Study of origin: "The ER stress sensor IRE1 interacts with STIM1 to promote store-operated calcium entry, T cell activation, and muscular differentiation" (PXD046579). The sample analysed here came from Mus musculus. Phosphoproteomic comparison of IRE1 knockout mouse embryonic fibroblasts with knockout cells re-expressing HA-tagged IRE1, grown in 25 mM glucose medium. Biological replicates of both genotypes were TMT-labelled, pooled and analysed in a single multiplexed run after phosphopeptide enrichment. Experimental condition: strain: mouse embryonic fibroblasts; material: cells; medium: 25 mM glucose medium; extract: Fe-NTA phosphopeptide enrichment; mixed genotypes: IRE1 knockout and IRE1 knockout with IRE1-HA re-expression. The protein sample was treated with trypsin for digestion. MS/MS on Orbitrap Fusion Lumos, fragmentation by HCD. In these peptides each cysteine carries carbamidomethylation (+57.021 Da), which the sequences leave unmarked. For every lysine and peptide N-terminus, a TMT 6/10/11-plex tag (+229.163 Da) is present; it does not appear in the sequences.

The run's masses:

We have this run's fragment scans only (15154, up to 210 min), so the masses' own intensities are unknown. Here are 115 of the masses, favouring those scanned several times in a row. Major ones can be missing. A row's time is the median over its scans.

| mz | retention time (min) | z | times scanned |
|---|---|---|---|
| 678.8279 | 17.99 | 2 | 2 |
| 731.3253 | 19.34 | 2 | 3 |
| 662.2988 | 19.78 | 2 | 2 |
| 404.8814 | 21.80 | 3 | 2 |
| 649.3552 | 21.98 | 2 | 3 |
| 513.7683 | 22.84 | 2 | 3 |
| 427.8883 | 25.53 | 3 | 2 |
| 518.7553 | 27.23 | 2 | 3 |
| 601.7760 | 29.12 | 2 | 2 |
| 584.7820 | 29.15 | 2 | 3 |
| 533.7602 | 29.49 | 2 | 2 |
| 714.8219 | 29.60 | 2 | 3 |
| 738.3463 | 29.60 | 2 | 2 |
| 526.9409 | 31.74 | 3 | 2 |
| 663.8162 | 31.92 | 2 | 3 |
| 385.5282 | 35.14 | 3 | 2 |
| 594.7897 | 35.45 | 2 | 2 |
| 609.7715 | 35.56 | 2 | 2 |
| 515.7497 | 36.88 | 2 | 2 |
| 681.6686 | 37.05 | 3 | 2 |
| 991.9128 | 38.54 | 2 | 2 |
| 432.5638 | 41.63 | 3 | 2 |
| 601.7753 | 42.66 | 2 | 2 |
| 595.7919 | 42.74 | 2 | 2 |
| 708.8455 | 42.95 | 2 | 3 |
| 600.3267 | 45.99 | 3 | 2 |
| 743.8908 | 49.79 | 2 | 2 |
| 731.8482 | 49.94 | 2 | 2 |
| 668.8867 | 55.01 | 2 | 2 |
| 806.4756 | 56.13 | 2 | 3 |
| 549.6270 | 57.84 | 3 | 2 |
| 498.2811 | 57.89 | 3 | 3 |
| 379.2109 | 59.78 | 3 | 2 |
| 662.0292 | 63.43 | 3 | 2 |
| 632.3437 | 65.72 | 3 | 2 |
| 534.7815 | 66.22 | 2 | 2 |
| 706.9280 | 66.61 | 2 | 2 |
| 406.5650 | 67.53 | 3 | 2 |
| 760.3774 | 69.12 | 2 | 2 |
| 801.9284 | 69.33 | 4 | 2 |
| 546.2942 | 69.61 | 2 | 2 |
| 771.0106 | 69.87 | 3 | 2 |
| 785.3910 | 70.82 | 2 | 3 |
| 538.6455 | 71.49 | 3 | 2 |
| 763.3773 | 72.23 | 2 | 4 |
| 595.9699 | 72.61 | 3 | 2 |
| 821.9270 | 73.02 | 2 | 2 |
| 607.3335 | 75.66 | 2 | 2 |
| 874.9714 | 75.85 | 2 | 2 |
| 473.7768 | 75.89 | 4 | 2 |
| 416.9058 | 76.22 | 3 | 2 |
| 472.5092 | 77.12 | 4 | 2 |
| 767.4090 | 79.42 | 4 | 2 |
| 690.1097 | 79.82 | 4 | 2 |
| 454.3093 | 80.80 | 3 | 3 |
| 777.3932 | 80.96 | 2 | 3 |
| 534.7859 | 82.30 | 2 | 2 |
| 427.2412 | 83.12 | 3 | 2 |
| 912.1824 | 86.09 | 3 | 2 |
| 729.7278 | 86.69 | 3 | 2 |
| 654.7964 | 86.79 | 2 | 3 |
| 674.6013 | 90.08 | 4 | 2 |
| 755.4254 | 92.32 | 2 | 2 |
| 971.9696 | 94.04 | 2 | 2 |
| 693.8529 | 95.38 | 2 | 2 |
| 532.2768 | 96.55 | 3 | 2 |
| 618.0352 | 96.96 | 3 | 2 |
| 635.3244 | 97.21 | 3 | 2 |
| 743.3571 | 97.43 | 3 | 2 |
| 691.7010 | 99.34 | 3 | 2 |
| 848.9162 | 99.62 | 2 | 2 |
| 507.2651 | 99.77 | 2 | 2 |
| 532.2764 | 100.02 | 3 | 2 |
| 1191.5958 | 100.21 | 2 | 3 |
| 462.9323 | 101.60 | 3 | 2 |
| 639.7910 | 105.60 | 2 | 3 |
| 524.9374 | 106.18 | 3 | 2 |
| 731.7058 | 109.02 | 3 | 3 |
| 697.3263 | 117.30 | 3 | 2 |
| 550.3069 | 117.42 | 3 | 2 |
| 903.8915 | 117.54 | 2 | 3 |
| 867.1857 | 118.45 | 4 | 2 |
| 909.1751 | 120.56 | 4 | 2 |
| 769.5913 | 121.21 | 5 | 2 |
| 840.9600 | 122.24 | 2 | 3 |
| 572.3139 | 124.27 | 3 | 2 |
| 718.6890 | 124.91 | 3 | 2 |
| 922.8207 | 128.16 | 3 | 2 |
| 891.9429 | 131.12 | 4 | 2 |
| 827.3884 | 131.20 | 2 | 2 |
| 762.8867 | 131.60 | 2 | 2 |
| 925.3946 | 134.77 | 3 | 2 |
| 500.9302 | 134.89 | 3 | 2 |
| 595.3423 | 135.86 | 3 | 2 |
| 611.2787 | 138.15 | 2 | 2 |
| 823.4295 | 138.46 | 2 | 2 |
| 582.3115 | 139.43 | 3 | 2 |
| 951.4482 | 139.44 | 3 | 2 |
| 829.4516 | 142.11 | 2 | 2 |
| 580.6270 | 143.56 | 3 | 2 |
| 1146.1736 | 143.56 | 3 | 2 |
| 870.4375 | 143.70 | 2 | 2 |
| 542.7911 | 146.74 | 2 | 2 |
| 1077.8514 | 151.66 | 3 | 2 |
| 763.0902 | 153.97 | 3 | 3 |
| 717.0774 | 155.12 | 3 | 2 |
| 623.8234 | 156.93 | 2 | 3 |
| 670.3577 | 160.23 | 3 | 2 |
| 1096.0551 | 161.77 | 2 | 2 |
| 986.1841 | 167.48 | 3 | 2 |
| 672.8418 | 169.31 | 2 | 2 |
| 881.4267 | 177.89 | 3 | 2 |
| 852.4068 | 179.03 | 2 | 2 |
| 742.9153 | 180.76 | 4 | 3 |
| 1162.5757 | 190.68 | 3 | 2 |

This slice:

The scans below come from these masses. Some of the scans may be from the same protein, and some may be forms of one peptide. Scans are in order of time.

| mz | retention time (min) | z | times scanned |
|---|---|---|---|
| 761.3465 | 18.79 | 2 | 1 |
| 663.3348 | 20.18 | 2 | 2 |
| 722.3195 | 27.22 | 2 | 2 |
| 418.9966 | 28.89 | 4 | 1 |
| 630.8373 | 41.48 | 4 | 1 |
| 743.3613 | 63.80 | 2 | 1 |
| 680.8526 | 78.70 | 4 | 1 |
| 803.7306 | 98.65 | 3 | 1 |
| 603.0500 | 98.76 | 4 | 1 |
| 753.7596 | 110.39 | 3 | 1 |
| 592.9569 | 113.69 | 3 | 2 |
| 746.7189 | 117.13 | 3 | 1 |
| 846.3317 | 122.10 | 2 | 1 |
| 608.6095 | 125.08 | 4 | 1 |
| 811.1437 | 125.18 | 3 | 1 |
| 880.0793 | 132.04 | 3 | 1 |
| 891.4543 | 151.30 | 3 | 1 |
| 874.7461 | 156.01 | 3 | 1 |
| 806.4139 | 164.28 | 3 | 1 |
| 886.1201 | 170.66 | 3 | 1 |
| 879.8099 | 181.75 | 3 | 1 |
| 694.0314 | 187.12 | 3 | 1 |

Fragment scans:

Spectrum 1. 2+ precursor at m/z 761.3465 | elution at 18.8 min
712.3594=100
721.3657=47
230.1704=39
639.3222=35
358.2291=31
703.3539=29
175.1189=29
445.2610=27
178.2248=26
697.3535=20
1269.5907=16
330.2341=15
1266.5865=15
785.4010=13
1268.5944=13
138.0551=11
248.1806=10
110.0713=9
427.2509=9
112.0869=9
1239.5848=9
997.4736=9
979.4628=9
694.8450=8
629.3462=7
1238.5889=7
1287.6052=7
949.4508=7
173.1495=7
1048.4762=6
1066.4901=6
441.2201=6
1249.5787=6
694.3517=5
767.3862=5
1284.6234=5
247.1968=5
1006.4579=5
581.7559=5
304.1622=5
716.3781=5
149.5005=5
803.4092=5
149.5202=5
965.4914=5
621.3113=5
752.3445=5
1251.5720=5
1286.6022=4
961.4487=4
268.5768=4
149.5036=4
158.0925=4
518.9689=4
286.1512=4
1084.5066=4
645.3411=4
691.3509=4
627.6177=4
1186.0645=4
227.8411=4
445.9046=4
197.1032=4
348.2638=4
Best match: QSPSSS[Phospho]PTHER
Confidence in the match: probable, 95%
Protein: Choline-phosphate cytidylyltransferase A (Pcyt1a, P49586)
Peak assignments: imm H = 110.0713, imm R-NH3 = 112.0869, y1-NH3 = 158.0925, y1 = 175.1189, intact tag = 230.1704, y2-H2O = 286.1512, y2 = 304.1622, a1 = 330.2341, b1 = 358.2291, b2-H2O = 427.2509, y3 = 441.2201, b2 = 445.2610, y5-H2O = 621.3113, b4 = 629.3462, y5 = 639.3222, p-H3PO4(2+) = 712.3594, b5 = 716.3781, p-H2O(2+) = 752.3445, b6-H3PO4 = 785.4010, y9-H3PO4 = 979.4628, y10-H3PO4 = 1066.4901

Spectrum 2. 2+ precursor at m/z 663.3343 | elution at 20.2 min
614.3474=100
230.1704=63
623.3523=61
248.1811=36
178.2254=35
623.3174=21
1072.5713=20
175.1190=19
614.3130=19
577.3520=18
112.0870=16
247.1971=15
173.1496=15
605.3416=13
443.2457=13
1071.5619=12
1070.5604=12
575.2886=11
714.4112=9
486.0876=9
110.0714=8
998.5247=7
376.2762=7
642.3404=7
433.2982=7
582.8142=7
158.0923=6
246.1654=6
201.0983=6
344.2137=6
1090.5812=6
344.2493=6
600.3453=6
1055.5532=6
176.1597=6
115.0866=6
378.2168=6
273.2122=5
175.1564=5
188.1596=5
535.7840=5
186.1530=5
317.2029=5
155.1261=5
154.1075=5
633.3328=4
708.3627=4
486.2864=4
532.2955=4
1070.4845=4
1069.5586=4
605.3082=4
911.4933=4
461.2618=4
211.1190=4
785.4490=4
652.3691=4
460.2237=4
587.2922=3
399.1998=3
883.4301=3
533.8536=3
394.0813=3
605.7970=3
Best match: SGS[Phospho]AHGSGK
Confidence in the match: probable, 95%
Protein: Transformer-2 protein homolog beta (Tra2b, P62996)
Peak assignments: imm H = 110.0714, intact tag = 230.1704, b1 = 317.2029, y1 = 376.2762, y2 = 433.2982, b3-H3PO4 = 443.2457, y4 = 577.3520, p-H3PO4(2+) = 614.3474, b6-H3PO4 = 708.3627, y5 = 714.4112, y6 = 785.4490, y8-H3PO4 = 911.4933

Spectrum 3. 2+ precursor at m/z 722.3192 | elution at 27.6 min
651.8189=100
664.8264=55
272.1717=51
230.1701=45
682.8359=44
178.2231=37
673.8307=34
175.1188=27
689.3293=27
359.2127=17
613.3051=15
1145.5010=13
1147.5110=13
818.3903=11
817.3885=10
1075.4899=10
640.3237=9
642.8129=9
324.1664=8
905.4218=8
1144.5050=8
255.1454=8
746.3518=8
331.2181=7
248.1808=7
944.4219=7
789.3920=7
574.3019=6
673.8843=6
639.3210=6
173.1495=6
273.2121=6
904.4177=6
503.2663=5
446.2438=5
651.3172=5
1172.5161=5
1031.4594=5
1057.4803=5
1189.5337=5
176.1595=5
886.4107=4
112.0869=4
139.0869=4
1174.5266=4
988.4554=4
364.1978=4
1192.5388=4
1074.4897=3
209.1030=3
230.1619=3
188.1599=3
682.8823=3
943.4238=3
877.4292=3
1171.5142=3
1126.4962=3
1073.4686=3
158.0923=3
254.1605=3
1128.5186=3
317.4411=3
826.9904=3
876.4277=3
Best match: ESGADGASTS[Phospho]PR
Confidence in the match: probable, 95%
Protein: Transcriptional adapter 3 (Tada3, Q8R0L9)
Peak assignments: imm R-NH3 = 112.0869, y1-NH3 = 158.0923, y1 = 175.1188, intact tag = 230.1701, y2-H2O = 254.1605, y2-NH3 = 255.1454, y2 = 272.1717, a1 = 331.2181, b1 = 359.2127, b2 = 446.2438, b3 = 503.2663, b4 = 574.3019, b5 = 689.3293, b6 = 746.3518, a7 = 789.3920, b7 = 817.3885, a8 = 876.4277, a8 13C = 877.4292, b8-H2O = 886.4107, b8 = 904.4177, b10-H3PO4 = 1074.4897

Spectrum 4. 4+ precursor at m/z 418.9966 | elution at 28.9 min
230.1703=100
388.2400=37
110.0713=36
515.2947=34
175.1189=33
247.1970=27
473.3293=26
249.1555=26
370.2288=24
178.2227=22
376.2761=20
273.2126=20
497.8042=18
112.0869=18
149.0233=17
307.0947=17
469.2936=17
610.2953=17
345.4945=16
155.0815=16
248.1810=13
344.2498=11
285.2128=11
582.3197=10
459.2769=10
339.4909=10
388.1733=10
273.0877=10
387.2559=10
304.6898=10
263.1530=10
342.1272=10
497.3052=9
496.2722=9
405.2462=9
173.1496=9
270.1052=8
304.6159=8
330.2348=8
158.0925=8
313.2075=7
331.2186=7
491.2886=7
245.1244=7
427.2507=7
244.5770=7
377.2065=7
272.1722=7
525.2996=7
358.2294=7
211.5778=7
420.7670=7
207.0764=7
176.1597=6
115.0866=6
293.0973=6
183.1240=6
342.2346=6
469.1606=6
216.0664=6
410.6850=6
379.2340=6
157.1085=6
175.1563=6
Best match: TGHGPGPGPGRPK
Confidence in the match: secure, 99%
Protein: Transcriptional adapter 3 (Tada3, Q8R0L9)
Peak assignments: imm H = 110.0713, imm R-NH3 = 112.0869, intact tag = 230.1703, b3(2+) = 263.1530, b1 = 331.2186, b2-H2O = 370.2288, y1 = 376.2761, b2 = 388.2400, y6(2+) = 420.7670, y7(2+) = 469.2936, y2 = 473.3293, a3 = 497.3052, y8(2+) = 497.8042, b3 = 525.2996, b4 = 582.3197

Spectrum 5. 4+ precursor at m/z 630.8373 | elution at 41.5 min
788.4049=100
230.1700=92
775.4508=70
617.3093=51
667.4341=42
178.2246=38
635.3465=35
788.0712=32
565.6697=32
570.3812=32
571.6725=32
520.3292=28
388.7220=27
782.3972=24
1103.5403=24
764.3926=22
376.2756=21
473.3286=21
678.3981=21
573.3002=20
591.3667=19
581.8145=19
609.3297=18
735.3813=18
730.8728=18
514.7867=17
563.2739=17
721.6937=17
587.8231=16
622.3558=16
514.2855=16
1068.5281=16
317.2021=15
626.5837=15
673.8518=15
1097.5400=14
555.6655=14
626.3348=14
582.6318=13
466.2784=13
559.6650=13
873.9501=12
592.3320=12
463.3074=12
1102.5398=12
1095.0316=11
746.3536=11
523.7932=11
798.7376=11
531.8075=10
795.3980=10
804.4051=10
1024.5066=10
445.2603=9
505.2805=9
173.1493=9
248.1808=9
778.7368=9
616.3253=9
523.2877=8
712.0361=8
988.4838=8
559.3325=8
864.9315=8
Best match: SAGGDENKENERPSAGSK
Confidence in the match: secure, 99%
Protein: Signal recognition particle subunit SRP68 (Srp68, Q8BMA6)
Peak assignments: intact tag = 230.1700, b1 = 317.2021, y1 = 376.2756, b3 = 445.2603, y2 = 463.3074, y7(2+) = 466.2784, y3 = 520.3292, b12(3+) = 582.6318, y9(2+) = 587.8231, y4 = 591.3667, y12(3+) = 592.3320, b8(2+) = 609.3297, b5 = 617.3093, p-H2O(4+) = 626.3348, p-NH3(4+) = 626.5837, y13(3+) = 635.3465, b9(2+) = 673.8518, y5 = 678.3981, b10(2+) = 730.8728, y17(3+) = 735.3813, b6 = 746.3536, y6 = 775.4508, b11(2+) = 795.3980, b12-NH3(2+) = 864.9315

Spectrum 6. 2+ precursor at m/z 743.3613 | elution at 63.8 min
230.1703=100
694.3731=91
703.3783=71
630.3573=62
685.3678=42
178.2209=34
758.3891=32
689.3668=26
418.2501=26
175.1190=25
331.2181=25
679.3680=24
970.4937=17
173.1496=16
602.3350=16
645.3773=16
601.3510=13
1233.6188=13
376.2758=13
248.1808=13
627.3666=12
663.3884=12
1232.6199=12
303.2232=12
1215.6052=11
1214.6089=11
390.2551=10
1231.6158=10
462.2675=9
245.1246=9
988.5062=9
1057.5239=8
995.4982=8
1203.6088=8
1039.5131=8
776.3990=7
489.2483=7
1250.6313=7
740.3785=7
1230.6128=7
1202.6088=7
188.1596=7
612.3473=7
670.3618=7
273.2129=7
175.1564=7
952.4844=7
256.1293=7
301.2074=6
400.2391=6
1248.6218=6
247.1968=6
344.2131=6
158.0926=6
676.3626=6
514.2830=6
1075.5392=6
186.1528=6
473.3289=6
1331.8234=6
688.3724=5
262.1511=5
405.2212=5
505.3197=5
Best match: TSPSSS[Phospho]PASLSR
Confidence in the match: secure, 98%
Protein: Choline-phosphate cytidylyltransferase A (Pcyt1a, P49586)
Peak assignments: y1-NH3 = 158.0926, y1 = 175.1190, intact tag = 230.1703, y2-NH3 = 245.1246, int. PAS = 256.1293, y2 = 262.1511, a1 = 303.2232, b1 = 331.2181, a2 = 390.2551, b2-H2O = 400.2391, b2 = 418.2501, y4 = 462.2675, b4 = 602.3350, y6-H2O = 612.3473, y6 = 630.3573, b5 = 689.3668, p-H3PO4(2+) = 694.3731, b6-H3PO4 = 758.3891, y10-H3PO4 = 970.4937, y11-H3PO4 = 1057.5239

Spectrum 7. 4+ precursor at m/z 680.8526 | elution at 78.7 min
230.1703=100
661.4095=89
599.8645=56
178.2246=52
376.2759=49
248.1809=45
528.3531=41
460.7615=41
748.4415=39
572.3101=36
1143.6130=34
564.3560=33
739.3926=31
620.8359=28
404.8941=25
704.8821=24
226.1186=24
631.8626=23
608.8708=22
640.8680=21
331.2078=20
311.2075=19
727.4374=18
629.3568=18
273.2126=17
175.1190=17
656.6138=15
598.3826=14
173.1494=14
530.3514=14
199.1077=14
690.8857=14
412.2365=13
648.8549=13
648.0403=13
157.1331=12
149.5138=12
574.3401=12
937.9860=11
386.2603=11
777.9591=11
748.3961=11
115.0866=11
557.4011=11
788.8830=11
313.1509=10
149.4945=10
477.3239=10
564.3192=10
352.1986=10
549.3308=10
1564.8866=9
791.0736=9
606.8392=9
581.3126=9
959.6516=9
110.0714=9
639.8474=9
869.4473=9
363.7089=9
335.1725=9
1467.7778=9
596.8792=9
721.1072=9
Best match: NREPPPPGS[Phospho]PPASPGPQSPSTK
Confidence in the match: secure, 99%
Protein: Ral guanine nucleotide dissociation stimulator-like 3 (Rgl3, Q3UYI5)
Peak assignments: intact tag = 230.1703, int. PQS = 313.1509, y4(2+) = 331.2078, b4(2+) = 363.7089, y1 = 376.2759, b5(2+) = 412.2365, b6(2+) = 460.7615, y2 = 477.3239, y9(2+) = 564.3192, y3 = 564.3560, b9-H3PO4(2+) = 572.3101, b10-H3PO4(2+) = 620.8359, b3 = 629.3568, y4 = 661.4095, b12-H3PO4(2+) = 704.8821, b13-H3PO4(2+) = 748.3961, y5 = 748.4415, b17-H3PO4(2+) = 937.9860, b9-H3PO4 = 1143.6130

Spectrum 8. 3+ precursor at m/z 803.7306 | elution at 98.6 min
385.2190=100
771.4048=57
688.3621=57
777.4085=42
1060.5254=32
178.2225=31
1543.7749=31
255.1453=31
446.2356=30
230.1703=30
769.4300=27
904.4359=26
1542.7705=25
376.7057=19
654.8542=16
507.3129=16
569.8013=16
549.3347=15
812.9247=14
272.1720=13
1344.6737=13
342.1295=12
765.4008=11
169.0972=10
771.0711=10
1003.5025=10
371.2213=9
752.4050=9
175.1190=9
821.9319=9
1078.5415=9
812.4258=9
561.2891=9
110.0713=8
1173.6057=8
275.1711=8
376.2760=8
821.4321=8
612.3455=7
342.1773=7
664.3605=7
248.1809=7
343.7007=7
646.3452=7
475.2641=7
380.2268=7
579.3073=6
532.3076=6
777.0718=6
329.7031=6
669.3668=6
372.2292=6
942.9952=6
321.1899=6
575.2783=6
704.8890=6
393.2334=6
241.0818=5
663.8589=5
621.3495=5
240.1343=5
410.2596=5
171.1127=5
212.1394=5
Best match: YRHT[Phospho]PTGNLGVTDLESSPR
Confidence in the match: secure, 99%
Protein: Serine/threonine-protein kinase VRK2 (Vrk2, Q8BN21)
Peak assignments: imm H = 110.0713, int. LG = 171.1127, y1 = 175.1190, intact tag = 230.1703, y2-NH3 = 255.1453, y2 = 272.1720, b2(2+) = 275.1711, y3-NH3 = 342.1773, b3(2+) = 343.7007, b4-H3PO4(2+) = 385.2190, b1 = 393.2334, y4 = 446.2356, b2-NH3 = 532.3076, b2 = 549.3347, b8-H3PO4(2+) = 569.8013, y5 = 575.2783, b10-H3PO4(2+) = 654.8542, b3-NH3 = 669.3668, y6 = 688.3621, b4-H3PO4 = 769.4300, p-H3PO4(3+) = 771.0711, b13-H3PO4(2+) = 812.4258, b13-H3PO4(2+) 13C = 812.9247, y8 = 904.4359, y9 = 1003.5025, y10 = 1060.5254, y11 = 1173.6057, y13 = 1344.6737, y15 = 1542.7705, y15 13C = 1543.7749

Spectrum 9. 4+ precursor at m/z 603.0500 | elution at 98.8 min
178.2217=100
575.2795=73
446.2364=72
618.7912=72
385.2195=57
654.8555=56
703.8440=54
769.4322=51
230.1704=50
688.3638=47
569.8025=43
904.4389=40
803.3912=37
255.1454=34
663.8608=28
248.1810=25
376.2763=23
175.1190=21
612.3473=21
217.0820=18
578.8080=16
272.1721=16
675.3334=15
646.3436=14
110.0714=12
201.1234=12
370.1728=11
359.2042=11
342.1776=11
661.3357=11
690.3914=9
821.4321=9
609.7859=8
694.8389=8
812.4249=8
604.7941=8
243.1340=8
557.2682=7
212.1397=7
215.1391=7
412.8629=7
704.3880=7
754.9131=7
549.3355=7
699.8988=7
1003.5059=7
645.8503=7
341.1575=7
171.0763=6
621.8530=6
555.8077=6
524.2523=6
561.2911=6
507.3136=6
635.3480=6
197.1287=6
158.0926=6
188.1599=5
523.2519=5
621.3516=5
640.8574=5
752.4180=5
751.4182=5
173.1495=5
The same neutral mass as scan 8, at another charge and at about the same time. Shared peaks include scan 8's b2, y1, y2, y4, y5, y6, y8 and y9.
Best match: YRHT[Phospho]PTGNLGVTDLESSPR
Confidence in the match: secure, 99%
Protein: Serine/threonine-protein kinase VRK2 (Vrk2, Q8BN21)
Peak assignments: imm H = 110.0714, y1-NH3 = 158.0926, y1 = 175.1190, int. VT = 201.1234, int. LE-CO = 215.1391, int. TD = 217.0820, intact tag = 230.1704, int. LE = 243.1340, y2-NH3 = 255.1454, y2 = 272.1721, y3-NH3 = 342.1776, y3 = 359.2042, int. PTGN = 370.1728, b4-H3PO4(2+) = 385.2195, b8(3+) = 412.8629, y4 = 446.2364, b6-H2O(2+) = 524.2523, b2 = 549.3355, y5-H2O = 557.2682, b8-H3PO4(2+) = 569.8025, y5 = 575.2795, b8-H2O(2+) = 609.7859, b8(2+) = 618.7912, b10-H3PO4(2+) = 654.8555, b9(2+) = 675.3334, y6 = 688.3638, b10-H2O(2+) = 694.8389, b10(2+) = 703.8440, b11-H3PO4(2+) = 704.3880, b12-H3PO4(2+) = 754.9131, b4-H3PO4 = 769.4322, y7 = 803.3912, b13-H3PO4(2+) = 812.4249, y8 = 904.4389, y9 = 1003.5059

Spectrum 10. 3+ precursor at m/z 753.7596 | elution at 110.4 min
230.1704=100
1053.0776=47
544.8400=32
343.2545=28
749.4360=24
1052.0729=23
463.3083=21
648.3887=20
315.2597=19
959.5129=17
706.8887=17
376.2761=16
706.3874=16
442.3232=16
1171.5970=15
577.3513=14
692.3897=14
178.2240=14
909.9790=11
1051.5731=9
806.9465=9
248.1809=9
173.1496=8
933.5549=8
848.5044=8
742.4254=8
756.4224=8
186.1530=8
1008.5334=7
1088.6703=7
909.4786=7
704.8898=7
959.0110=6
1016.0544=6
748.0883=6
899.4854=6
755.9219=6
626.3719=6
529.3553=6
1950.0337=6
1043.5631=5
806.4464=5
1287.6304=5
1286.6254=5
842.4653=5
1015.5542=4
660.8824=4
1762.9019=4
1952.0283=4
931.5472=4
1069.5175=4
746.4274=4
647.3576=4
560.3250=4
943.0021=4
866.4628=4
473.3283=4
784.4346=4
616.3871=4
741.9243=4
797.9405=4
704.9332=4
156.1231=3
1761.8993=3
Best match: IVSSKDYCVTANSK
Confidence in the match: secure, 99%
Protein: L-lactate dehydrogenase A chain (Ldha, P06151)
Peak assignments: intact tag = 230.1704, a1 = 315.2597, b1 = 343.2545, y1 = 376.2761, b2 = 442.3232, y2 = 463.3083, b3 = 529.3553, b6(2+) = 544.8400, y3-NH3 = 560.3250, y3 = 577.3513, b4 = 616.3871, b7(2+) = 626.3719, int. SSKD = 647.3576, y4 = 648.3887, b8(2+) = 706.3874, b8(2+) 13C = 706.8887, p-NH3(3+) = 748.0883, y5 = 749.4360, b9(2+) = 755.9219, b9(2+) 13C = 756.4224, b10(2+) = 806.4464, b10(2+) 13C = 806.9465, y6 = 848.5044, y12(2+) = 909.4786, y12(2+) 13C = 909.9790, y13(2+) = 959.0110, y7 = 1008.5334, b6 = 1088.6703, y8 = 1171.5970, y9 = 1286.6254, y9 13C = 1287.6304

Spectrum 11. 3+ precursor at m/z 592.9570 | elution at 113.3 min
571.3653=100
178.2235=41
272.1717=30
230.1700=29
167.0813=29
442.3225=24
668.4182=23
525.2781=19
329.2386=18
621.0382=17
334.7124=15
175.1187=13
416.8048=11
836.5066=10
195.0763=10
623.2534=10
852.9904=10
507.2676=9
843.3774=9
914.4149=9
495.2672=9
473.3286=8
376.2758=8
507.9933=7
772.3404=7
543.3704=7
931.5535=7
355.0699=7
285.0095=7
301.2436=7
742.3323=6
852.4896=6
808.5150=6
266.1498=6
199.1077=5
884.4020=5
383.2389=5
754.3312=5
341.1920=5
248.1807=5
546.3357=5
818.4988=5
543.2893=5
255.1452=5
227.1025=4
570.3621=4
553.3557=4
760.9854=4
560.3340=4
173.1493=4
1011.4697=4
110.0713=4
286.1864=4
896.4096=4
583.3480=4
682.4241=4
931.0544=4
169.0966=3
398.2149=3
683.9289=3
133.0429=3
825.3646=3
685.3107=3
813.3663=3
Best match: VIEPPAASCPSS[Phospho]PR
Confidence in the match: probable, 95%
Protein: Ral guanine nucleotide dissociation stimulator-like 3 (Rgl3, Q3UYI5)
Peak assignments: imm C(cam) = 133.0429, int. PA = 169.0966, y1 = 175.1187, int. EP-CO = 199.1077, int. EP = 227.1025, intact tag = 230.1700, y2-NH3 = 255.1452, int. PPA = 266.1498, y2 = 272.1717, a1 = 301.2436, b1 = 329.2386, y3-H3PO4 = 341.1920, b2 = 442.3225, y5-H3PO4 = 525.2781, a3 = 543.3704, b3-H2O = 553.3557, b3 = 571.3653, y5 = 623.2534, b4 = 668.4182, y6-H3PO4 = 685.3107, y7-H3PO4 = 772.3404, a6 = 808.5150, b6-H2O = 818.4988, b6 = 836.5066, y8-H3PO4 = 843.3774, y9-H3PO4 = 914.4149, y10-H3PO4 = 1011.4697

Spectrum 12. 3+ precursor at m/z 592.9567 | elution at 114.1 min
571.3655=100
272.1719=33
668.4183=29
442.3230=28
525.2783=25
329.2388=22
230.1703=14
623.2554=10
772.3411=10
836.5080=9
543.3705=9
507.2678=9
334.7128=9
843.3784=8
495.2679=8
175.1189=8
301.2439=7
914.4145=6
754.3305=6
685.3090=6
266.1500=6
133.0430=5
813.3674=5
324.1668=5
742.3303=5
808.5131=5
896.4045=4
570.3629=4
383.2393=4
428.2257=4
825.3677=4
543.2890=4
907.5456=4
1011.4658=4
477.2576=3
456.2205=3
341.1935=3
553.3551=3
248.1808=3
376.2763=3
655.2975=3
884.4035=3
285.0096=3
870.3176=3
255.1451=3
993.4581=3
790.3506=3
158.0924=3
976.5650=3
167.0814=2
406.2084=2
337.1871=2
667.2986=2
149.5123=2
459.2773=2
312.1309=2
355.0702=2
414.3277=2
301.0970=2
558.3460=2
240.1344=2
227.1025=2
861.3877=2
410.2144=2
Same precursor as scan 11. The peaks in common include scan 11's b1, b2, b3, b4, b6, y1, y2 and y5.
Best match: VIEPPAASCPSS[Phospho]PR
Confidence in the match: probable, 95%
Protein: Ral guanine nucleotide dissociation stimulator-like 3 (Rgl3, Q3UYI5)
Peak assignments: imm C(cam) = 133.0430, y1-NH3 = 158.0924, y1 = 175.1189, int. EP = 227.1025, intact tag = 230.1703, int. PAA = 240.1344, y2-NH3 = 255.1451, int. PPA = 266.1500, y2 = 272.1719, a1 = 301.2439, y5(2+) = 312.1309, b1 = 329.2388, int. PPAA = 337.1871, y3-H3PO4 = 341.1935, a2 = 414.3277, y4-H3PO4 = 428.2257, b2 = 442.3230, y5-H3PO4 = 525.2783, a3 = 543.3705, b3-H2O = 553.3551, b3 = 571.3655, y5 = 623.2554, b4 = 668.4183, y6-H3PO4 = 685.3090, y7-H3PO4 = 772.3411, a6 = 808.5131, b6 = 836.5080, y8-H3PO4 = 843.3784, y7 = 870.3176, b7 = 907.5456, y9-H3PO4 = 914.4145, b8-H2O = 976.5650, y10-H3PO4 = 1011.4658

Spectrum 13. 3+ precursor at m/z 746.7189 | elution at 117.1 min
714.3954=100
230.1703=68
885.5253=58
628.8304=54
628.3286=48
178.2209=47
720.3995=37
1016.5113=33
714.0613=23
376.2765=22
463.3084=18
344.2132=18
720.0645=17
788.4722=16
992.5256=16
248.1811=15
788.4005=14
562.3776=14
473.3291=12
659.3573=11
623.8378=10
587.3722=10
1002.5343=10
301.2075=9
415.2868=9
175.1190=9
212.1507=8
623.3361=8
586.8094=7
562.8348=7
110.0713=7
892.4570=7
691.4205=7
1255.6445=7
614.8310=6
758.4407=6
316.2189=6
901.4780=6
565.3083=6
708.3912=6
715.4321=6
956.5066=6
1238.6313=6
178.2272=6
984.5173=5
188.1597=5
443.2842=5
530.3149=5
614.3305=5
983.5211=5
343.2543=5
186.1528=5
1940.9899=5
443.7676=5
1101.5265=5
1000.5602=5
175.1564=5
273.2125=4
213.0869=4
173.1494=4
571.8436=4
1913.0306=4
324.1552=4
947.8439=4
Best match: NVSEELDRT[Phospho]PPEVSK
Confidence in the match: secure, 99%
Protein: Splicing factor 3B subunit 3 (Sf3b3, Q921M3)
Peak assignments: intact tag = 230.1703, a1 = 316.2189, int. PPE = 324.1552, b1 = 344.2132, y1 = 376.2765, a2 = 415.2868, b2 = 443.2842, y2 = 463.3084, b3 = 530.3149, y3 = 562.3776, y8-H3PO4(2+) = 562.8348, b8(2+) = 586.8094, b9-H3PO4(2+) = 628.3286, b9-H3PO4(2+) 13C = 628.8304, b4 = 659.3573, y4 = 691.4205, p-H3PO4(3+) = 714.0613, b5 = 788.4005, y5 = 788.4722, y6 = 885.5253, b6 = 901.4780, b7 = 1016.5113, b9-H3PO4 = 1255.6445

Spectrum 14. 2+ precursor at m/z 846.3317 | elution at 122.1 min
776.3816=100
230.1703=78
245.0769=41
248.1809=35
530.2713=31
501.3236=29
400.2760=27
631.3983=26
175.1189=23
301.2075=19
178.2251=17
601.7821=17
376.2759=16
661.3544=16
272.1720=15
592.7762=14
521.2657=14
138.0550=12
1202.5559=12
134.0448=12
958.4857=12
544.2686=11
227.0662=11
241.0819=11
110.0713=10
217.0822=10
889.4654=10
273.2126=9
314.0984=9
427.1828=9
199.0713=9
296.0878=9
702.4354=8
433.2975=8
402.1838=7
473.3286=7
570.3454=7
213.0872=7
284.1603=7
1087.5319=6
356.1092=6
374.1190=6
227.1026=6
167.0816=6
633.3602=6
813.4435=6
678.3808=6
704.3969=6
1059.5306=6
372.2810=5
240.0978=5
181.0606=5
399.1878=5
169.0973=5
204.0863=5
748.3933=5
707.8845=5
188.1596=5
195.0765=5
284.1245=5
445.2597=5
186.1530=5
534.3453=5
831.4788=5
Best match: AVTCDIS[Phospho]EDEED
Confidence in the match: secure, 99%
Protein: Choline-phosphate cytidylyltransferase A (Pcyt1a, P49586)
Peak assignments: y1 = 134.0448, intact tag = 230.1703, y2-H2O = 245.0769, a1 = 273.2126, b1 = 301.2075, a2 = 372.2810, y3-H2O = 374.1190, b2 = 400.2760, a3 = 473.3286, b3 = 501.3236, a4 = 633.3602, b4 = 661.3544, b5 = 776.3816, b6 = 889.4654, b7-H3PO4 = 958.4857, b8-H3PO4 = 1087.5319, b9-H3PO4 = 1202.5559

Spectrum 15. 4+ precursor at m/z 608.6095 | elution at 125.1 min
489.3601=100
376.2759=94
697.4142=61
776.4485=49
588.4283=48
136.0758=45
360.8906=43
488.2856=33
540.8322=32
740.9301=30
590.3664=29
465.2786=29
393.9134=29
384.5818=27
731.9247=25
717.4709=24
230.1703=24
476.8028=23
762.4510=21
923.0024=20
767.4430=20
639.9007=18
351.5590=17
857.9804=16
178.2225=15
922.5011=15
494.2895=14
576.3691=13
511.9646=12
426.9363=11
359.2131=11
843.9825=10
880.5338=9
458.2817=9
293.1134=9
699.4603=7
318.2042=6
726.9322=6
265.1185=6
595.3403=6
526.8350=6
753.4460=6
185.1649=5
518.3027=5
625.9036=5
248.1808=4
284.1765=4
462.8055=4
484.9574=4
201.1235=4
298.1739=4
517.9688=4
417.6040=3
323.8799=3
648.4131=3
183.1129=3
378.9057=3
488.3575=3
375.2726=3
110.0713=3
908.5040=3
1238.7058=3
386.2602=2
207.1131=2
Best match: EVHKQVVDSAYEVIK
Confidence in the match: secure, 99%
Protein: L-lactate dehydrogenase A chain (Ldha, P06151)
Peak assignments: imm H = 110.0713, imm Y = 136.0758, intact tag = 230.1703, int. YE-CO = 265.1185, int. YE = 293.1134, b3(2+) = 298.1739, b4(3+) = 318.2042, b1 = 359.2131, b5(3+) = 360.8906, y1 = 376.2759, b6(3+) = 393.9134, b7(3+) = 426.9363, b2 = 458.2817, b8(3+) = 465.2786, b4(2+) = 476.8028, y2 = 489.3601, b9(3+) = 494.2895, b10(3+) = 517.9688, b10(3+) 13C = 518.3027, b5(2+) = 540.8322, y3 = 588.4283, b6(2+) = 590.3664, b3 = 595.3403, b7(2+) = 639.9007, b8(2+) = 697.4142, y4-H2O = 699.4603, y4 = 717.4709, b9-H2O(2+) = 731.9247, b9(2+) = 740.9301, b10-H2O(2+) = 767.4430, b10(2+) = 776.4485, b11(2+) = 857.9804, y5 = 880.5338, b12(2+) = 922.5011, b12(2+) 13C = 923.0024

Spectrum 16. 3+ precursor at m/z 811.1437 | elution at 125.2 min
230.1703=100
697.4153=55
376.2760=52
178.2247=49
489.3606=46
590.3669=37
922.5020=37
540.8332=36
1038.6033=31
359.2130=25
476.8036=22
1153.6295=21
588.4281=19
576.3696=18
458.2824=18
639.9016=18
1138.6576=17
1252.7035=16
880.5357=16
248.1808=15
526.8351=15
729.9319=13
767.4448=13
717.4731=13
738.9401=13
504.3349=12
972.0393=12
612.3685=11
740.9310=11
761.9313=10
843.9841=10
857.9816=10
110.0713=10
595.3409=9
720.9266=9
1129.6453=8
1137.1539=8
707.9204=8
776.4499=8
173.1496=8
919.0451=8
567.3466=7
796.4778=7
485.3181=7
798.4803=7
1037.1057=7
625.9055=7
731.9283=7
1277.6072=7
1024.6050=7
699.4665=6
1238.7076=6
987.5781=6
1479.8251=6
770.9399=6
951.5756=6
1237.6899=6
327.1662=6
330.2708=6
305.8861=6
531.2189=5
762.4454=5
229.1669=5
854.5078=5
Same neutral mass as scan 15, in a different charge state and at about the same time. Shared peaks include that scan's b10(2+), b11(2+), b12(2+), y1, y2, y3, y4 and y5.
Best match: EVHKQVVDSAYEVIK
Confidence in the match: secure, 99%
Protein: L-lactate dehydrogenase A chain (Ldha, P06151)
Peak assignments: imm H = 110.0713, intact tag = 230.1703, b1 = 359.2130, y1 = 376.2760, b2 = 458.2824, b4(2+) = 476.8036, y2 = 489.3606, b5(2+) = 540.8332, a3 = 567.3466, y3 = 588.4281, b6(2+) = 590.3669, b3 = 595.3409, b7(2+) = 639.9016, b8(2+) = 697.4153, y4-H2O = 699.4665, y4 = 717.4731, b9-H2O(2+) = 731.9283, b9(2+) = 740.9310, b10-H2O(2+) = 767.4448, b10(2+) = 776.4499, b11(2+) = 857.9816, y5 = 880.5357, y12(2+) = 919.0451, b12(2+) = 922.5020, y6 = 951.5756, b13(2+) = 972.0393, y13(2+) = 987.5781, y14(2+) = 1037.1057, y7 = 1038.6033, y8 = 1153.6295, y9 = 1252.7035, y11 = 1479.8251

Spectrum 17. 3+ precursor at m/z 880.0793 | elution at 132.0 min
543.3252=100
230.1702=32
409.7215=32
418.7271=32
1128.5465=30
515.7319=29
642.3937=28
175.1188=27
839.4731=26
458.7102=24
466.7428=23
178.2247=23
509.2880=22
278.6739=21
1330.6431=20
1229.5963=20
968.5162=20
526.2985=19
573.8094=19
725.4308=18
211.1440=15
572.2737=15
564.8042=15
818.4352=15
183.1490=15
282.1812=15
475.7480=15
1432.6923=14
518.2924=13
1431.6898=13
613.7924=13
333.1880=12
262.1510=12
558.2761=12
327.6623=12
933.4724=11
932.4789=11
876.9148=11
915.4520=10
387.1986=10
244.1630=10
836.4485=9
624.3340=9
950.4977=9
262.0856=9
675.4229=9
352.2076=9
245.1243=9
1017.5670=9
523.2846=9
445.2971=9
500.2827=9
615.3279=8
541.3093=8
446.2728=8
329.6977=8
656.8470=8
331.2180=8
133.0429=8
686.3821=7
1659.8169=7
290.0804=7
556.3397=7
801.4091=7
Best match: TRS[Phospho]FDNLTTTCENM[Oxidation]VPLASR
Confidence in the match: secure, 99%
Protein: Phosphatidylinositol-3,5-bisphosphate 3-phosphatase MTMR3 (Mtmr3, Q8K296)
Peak assignments: imm C(cam) = 133.0429, y1 = 175.1188, int. PL-CO = 183.1490, int. PL = 211.1440, intact tag = 230.1702, b2(2+) = 244.1630, y2-NH3 = 245.1243, int. TC = 262.0856, y2 = 262.1510, b3-H3PO4(2+) = 278.6739, int. PLA = 282.1812, int. CE = 290.0804, b3(2+) = 327.6623, b1 = 331.2180, y3 = 333.1880, b4-H3PO4(2+) = 352.2076, b5-H3PO4(2+) = 409.7215, y4 = 446.2728, b5(2+) = 458.7102, b6-H3PO4(2+) = 466.7428, b6(2+) = 515.7319, b7-H3PO4(2+) = 523.2846, y5-NH3 = 526.2985, y5 = 543.3252, b3-H3PO4 = 556.3397, b7(2+) = 572.2737, b8-H3PO4(2+) = 573.8094, b8-H2O(2+) = 613.7924, b9-H3PO4(2+) = 624.3340, y6 = 642.3937, y7-CH4SO = 725.4308, b5-H3PO4 = 818.4352, y8-CH4SO = 839.4731, b6-H3PO4 = 932.4789, y9-CH4SO = 968.5162, y10-CH4SO = 1128.5465, y11-CH4SO = 1229.5963, y12-CH4SO = 1330.6431, y13-CH4SO = 1431.6898, y13-CH4SO 13C = 1432.6923

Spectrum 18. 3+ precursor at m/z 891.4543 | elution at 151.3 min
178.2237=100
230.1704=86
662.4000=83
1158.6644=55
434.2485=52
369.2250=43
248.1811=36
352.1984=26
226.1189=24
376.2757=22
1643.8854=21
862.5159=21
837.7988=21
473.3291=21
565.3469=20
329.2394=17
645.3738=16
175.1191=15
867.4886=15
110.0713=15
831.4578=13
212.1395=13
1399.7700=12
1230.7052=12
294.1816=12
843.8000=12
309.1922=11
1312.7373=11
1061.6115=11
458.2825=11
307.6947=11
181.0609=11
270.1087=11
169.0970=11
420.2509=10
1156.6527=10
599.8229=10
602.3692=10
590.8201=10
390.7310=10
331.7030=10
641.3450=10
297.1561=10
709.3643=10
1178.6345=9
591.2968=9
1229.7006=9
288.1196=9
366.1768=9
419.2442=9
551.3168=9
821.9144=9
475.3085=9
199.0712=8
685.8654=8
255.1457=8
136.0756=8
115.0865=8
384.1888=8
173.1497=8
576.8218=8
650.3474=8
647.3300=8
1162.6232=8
Best match: VERPS[Phospho]SPFSM[Oxidation]APQASLPPVPPR
Confidence in the match: uncertain, 50%
Not ruled out: VERPSS[Phospho]PFSM[Oxidation]APQASLPPVPPR [uncertain, 50%]
Same sequence; the site is what is uncertain.
Protein: E3 ubiquitin-protein ligase CBL (Cbl, P22682)
Peak assignments, taking the likeliest candidate: y1 = 175.1191, intact tag = 230.1704, y2-NH3 = 255.1457, int. PPV = 294.1816, int. APQ = 297.1561, b3(2+) = 307.6947, b1 = 329.2394, y6(2+) = 331.7030, y3-NH3 = 352.1984, y3 = 369.2250, int. PQAS = 384.1888, b5-H3PO4(2+) = 390.7310, b6-H3PO4(2+) = 434.2485, b2 = 458.2825, y5 = 565.3469, b9-H3PO4(2+) = 599.8229, y6-NH3 = 645.3738, y6 = 662.4000, y8 = 862.5159, b6-H3PO4 = 867.4886, y10 = 1061.6115, y11 = 1158.6644, y12 = 1229.7006, y12 13C = 1230.7052, y13-CH4SO = 1312.7373, y14-CH4SO = 1399.7700, y16-CH4SO = 1643.8854

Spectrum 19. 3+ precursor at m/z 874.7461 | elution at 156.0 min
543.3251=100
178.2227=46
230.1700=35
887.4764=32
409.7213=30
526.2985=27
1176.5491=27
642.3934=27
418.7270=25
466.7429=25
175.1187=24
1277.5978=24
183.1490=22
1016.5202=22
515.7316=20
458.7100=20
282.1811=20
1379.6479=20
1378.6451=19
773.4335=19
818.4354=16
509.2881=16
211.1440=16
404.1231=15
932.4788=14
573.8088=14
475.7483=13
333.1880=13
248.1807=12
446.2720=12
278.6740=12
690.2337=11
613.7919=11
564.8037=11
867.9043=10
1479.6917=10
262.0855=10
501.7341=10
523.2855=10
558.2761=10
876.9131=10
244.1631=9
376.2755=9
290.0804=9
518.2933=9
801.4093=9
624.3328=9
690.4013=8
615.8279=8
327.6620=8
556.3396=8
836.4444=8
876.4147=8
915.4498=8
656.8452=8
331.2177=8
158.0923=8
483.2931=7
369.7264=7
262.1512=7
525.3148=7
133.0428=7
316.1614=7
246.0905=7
Against scan 17, the neutral mass is about 16.00 Da lighter. Recurring here: scan 17's b5(2+), b6(2+), y1, y2, y3, y4, y5 and y6.
Best match: TRS[Phospho]FDNLTTTCENMVPLASR
Confidence in the match: secure, 98%
Protein: Phosphatidylinositol-3,5-bisphosphate 3-phosphatase MTMR3 (Mtmr3, Q8K296)
Peak assignments: imm C(cam) = 133.0428, y1-NH3 = 158.0923, y1 = 175.1187, int. PL-CO = 183.1490, int. PL = 211.1440, intact tag = 230.1700, b2(2+) = 244.1631, int. NM = 246.0905, int. TC = 262.0855, y2 = 262.1512, b3-H3PO4(2+) = 278.6740, int. PLA = 282.1811, int. CE = 290.0804, y3-NH3 = 316.1614, b3(2+) = 327.6620, b1 = 331.2177, y3 = 333.1880, int. CEN = 404.1231, b5-H3PO4(2+) = 409.7213, y4 = 446.2720, b5(2+) = 458.7100, b6-H3PO4(2+) = 466.7429, b6(2+) = 515.7316, b7-H3PO4(2+) = 523.2855, y5-H2O = 525.3148, y5-NH3 = 526.2985, y5 = 543.3251, b3-H3PO4 = 556.3396, b8-H3PO4(2+) = 573.8088, b8-H2O(2+) = 613.7919, b9-H3PO4(2+) = 624.3328, y6 = 642.3934, y7 = 773.4335, b5-H3PO4 = 818.4354, b13-H3PO4(2+) = 876.4147, b13-H3PO4(2+) 13C = 876.9131, y8 = 887.4764, b6-H3PO4 = 932.4788, y9 = 1016.5202, y10 = 1176.5491, y11 = 1277.5978, y12 = 1378.6451, y12 13C = 1379.6479, y13 = 1479.6917

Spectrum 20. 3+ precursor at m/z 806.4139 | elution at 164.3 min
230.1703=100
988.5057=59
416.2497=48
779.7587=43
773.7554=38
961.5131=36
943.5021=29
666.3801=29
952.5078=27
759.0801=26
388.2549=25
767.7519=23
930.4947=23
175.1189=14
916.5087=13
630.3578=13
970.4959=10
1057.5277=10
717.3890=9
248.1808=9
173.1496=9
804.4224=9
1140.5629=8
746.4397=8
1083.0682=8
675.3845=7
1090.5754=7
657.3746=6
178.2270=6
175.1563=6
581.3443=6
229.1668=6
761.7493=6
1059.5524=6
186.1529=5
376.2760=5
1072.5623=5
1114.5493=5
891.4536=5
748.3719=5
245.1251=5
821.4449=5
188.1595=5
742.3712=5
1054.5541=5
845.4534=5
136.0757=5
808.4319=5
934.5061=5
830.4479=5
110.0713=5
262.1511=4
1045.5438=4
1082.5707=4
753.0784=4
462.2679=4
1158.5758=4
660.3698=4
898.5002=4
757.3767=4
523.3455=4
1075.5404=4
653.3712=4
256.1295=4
Compared with scan 6, the neutral mass is about 931.51 Da heavier. Recurring here: that scan's y1, y2, y4 and y6.
Best match: WPFSGKTS[Phospho]PSSSPASLSR
Confidence in the match: favoured, 80%
Not ruled out: WPFSGKT[Phospho]SPSSSPASLSR [outside chance, 15%]
Same sequence; the site is what is uncertain.
Protein: Choline-phosphate cytidylyltransferase A (Pcyt1a, P49586)
Peak assignments, taking the likeliest candidate: y1 = 175.1189, intact tag = 230.1703, y2-NH3 = 245.1251, int. SPA = 256.1295, y2 = 262.1511, a1 = 388.2549, b1 = 416.2497, y4 = 462.2679, b6(2+) = 581.3443, y6 = 630.3578, b3 = 660.3698, b8-H3PO4(2+) = 666.3801, y7 = 717.3890, int. PFSGK = 746.4397, p-H3PO4(3+) = 773.7554, b5 = 804.4224, y15-H3PO4(2+) = 830.4479, b12-H3PO4(2+) = 845.4534, y9 = 891.4536, y17-H3PO4(2+) = 952.5078, y10-H2O = 970.4959, y10 = 988.5057, y11-H3PO4 = 1057.5277, y12-H3PO4 = 1158.5758

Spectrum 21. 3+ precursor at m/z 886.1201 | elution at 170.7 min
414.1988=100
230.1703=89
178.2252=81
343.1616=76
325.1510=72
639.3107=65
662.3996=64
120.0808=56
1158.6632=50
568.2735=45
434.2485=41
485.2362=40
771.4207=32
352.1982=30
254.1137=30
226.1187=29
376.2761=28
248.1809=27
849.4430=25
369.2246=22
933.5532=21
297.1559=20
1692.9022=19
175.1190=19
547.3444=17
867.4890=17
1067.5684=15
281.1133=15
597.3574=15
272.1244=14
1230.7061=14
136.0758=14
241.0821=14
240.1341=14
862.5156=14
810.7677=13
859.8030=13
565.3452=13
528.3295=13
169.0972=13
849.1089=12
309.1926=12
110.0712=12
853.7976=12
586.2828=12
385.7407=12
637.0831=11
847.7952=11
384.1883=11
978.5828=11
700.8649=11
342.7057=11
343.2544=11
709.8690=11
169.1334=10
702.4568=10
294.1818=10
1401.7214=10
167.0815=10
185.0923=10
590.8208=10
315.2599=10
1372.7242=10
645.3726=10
Best match: VERPSS[Phospho]PFSMAPQASLPPVPPR
Confidence in the match: favoured, 80%
Not ruled out: VERPS[Phospho]SPFSMAPQASLPPVPPR [outside chance, 10%]
Same sequence; the site is what is uncertain.
Protein: E3 ubiquitin-protein ligase CBL (Cbl, P22682)
Peak assignments, taking the likeliest candidate: imm F = 120.0808, y1 = 175.1190, intact tag = 230.1703, int. PPV = 294.1818, int. APQ = 297.1559, y3-NH3 = 352.1982, y3 = 369.2246, int. PQAS = 384.1883, b6-H3PO4(2+) = 434.2485, y5 = 565.3452, b3-NH3 = 597.3574, y6-NH3 = 645.3726, y6 = 662.3996, b11-H3PO4(2+) = 700.8649, y8 = 862.5156, b6-H3PO4 = 867.4890, y9 = 933.5532, y11 = 1158.6632

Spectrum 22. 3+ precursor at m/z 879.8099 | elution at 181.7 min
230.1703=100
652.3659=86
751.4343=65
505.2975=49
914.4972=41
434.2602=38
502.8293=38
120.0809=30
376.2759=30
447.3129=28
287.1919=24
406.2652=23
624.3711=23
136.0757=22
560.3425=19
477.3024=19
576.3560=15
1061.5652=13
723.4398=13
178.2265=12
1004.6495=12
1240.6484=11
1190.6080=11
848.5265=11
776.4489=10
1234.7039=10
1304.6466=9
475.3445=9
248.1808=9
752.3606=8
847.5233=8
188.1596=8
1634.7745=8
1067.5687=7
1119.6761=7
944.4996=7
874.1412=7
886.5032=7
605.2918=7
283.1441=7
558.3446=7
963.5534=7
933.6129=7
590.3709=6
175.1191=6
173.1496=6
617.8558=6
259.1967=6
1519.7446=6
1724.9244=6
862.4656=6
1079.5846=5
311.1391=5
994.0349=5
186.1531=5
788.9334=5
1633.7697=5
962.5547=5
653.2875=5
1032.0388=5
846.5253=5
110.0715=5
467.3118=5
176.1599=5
Best match: GFAFVYFENVDDAKEAK
Confidence in the match: secure, 99%
Protein: Transformer-2 protein homolog beta (Tra2b, P62996)
Peak assignments: imm F = 120.0809, imm Y = 136.0757, intact tag = 230.1703, a1 = 259.1967, int. YF-CO = 283.1441, b1 = 287.1919, int. YF = 311.1391, y1 = 376.2759, a2 = 406.2652, b2 = 434.2602, y2 = 447.3129, y4(2+) = 467.3118, a3 = 477.3024, y5(2+) = 502.8293, b3 = 505.2975, y3-H2O = 558.3446, y6(2+) = 560.3425, y3 = 576.3560, y7(2+) = 617.8558, a4 = 624.3711, b4 = 652.3659, a5 = 723.4398, b5 = 751.4343, y10(2+) = 788.9334, y11(2+) = 862.4656, p-NH3(3+) = 874.1412, a6 = 886.5032, b6 = 914.4972, y4 = 933.6129, y5 = 1004.6495, b7 = 1061.5652, y6 = 1119.6761, b8 = 1190.6080, y7 = 1234.7039, b9 = 1304.6466, b12 = 1633.7697, b12 13C = 1634.7745

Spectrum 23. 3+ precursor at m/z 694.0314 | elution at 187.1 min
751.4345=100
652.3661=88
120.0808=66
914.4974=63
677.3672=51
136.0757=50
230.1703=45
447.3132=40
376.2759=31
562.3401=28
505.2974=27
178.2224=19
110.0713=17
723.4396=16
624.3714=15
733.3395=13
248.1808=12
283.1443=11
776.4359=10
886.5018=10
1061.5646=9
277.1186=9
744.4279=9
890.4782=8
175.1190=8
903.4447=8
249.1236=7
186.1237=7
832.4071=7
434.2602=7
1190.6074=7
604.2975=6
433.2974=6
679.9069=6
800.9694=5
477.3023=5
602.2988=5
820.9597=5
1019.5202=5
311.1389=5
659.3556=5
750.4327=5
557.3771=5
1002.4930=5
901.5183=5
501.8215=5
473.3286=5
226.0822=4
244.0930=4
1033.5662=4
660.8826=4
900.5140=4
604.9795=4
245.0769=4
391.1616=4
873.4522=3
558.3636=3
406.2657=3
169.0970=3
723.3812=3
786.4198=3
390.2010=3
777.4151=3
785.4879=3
Compared with scan 22, this peptide measures about 557.34 Da lighter. Shared peaks include scan 22's b3, b4, b5, b6, b7, b8, y1 and y2. Moved by the same mass: that scan's y6 to 562.3401 (y3 here), y7 to 677.3672 (y4 here).
Best match: GFAFVYFENVDDAK
Confidence in the match: secure, 99%
Protein: Transformer-2 protein homolog beta (Tra2b, P62996)
Peak assignments: imm F = 120.0808, imm Y = 136.0757, int. EN-H2O = 226.0822, intact tag = 230.1703, int. EN = 244.0930, int. FE-CO = 249.1236, int. FE = 277.1186, int. YF-CO = 283.1443, int. YF = 311.1389, y1 = 376.2759, int. FEN = 391.1616, a2 = 406.2657, b2 = 434.2602, y2 = 447.3132, a3 = 477.3023, b3 = 505.2974, y3 = 562.3401, a4 = 624.3714, b4 = 652.3661, y4-H2O = 659.3556, y4 = 677.3672, a5 = 723.4396, b5 = 751.4345, y5 = 776.4359, y6-NH3 = 873.4522, a6 = 886.5018, y6 = 890.4782, b6 = 914.4974, y7-NH3 = 1002.4930, y7 = 1019.5202, a7 = 1033.5662, b7 = 1061.5646, b8 = 1190.6074

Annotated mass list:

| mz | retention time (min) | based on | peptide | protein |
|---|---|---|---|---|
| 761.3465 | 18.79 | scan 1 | QSPSSS[Phospho]PTHER | Pcyt1a |
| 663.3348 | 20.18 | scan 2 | SGS[Phospho]AHGSGK | Tra2b |
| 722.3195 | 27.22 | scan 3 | ESGADGASTS[Phospho]PR | Tada3 |
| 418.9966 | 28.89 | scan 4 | TGHGPGPGPGRPK | Tada3 |
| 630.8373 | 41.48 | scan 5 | SAGGDENKENERPSAGSK | Srp68 |
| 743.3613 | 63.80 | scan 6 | TSPSSS[Phospho]PASLSR | Pcyt1a |
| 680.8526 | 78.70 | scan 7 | NREPPPPGS[Phospho]PPASPGPQSPSTK | Rgl3 |
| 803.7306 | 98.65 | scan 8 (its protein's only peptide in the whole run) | YRHT[Phospho]PTGNLGVTDLESSPR | Vrk2 (rests on one peptide) |
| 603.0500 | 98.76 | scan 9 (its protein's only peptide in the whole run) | YRHT[Phospho]PTGNLGVTDLESSPR | Vrk2 (rests on one peptide) |
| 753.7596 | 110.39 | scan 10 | IVSSKDYCVTANSK | Ldha |
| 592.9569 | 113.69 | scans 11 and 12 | VIEPPAASCPSS[Phospho]PR | Rgl3 |
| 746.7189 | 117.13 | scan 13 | NVSEELDRT[Phospho]PPEVSK | Sf3b3 |
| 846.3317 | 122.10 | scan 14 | AVTCDIS[Phospho]EDEED | Pcyt1a |
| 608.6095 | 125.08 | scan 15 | EVHKQVVDSAYEVIK | Ldha |
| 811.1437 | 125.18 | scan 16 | EVHKQVVDSAYEVIK | Ldha |
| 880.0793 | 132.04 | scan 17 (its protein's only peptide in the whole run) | TRS[Phospho]FDNLTTTCENM[Oxidation]VPLASR | Mtmr3 (rests on one peptide) |
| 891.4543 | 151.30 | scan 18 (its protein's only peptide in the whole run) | VERPS[Phospho]SPFSM[Oxidation]APQASLPPVPPR (site uncertain) | Cbl (rests on one peptide) |
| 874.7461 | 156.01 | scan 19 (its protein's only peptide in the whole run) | TRS[Phospho]FDNLTTTCENMVPLASR | Mtmr3 (rests on one peptide) |
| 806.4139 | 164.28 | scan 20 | WPFSGKTS[Phospho]PSSSPASLSR (site uncertain) | Pcyt1a |
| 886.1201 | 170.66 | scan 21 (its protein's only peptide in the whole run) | VERPSS[Phospho]PFSMAPQASLPPVPPR (site uncertain) | Cbl (rests on one peptide) |
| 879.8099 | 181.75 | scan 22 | GFAFVYFENVDDAKEAK | Tra2b |
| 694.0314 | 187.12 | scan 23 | GFAFVYFENVDDAK | Tra2b |

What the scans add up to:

- Scans 1, 6, 14 and 20: 4 peptides of Choline-phosphate cytidylyltransferase A (Pcyt1a, P49586). These scans cover residues 318-328, 336-353 and 356-367 of its 367 residues.
- Scans 2, 22 and 23: 3 peptides of Transformer-2 protein homolog beta (Tra2b, P62996). These scans cover residues 20-28 and 160-176 of its 288 residues.
- Scans 3 and 4: 2 peptides of Transcriptional adapter 3 (Tada3, Q8R0L9). These scans cover residues 110-122 and 289-300 of its 432 residues.
- Scans 7, 11 and 12: 2 peptides of Ral guanine nucleotide dissociation stimulator-like 3 (Rgl3, Q3UYI5). These scans cover residues 499-512 and 560-581 of its 709 residues.
- Scans 10, 15 and 16: 2 peptides of L-lactate dehydrogenase A chain (Ldha, P06151). These scans cover residues 77-90 and 229-243 of its 332 residues.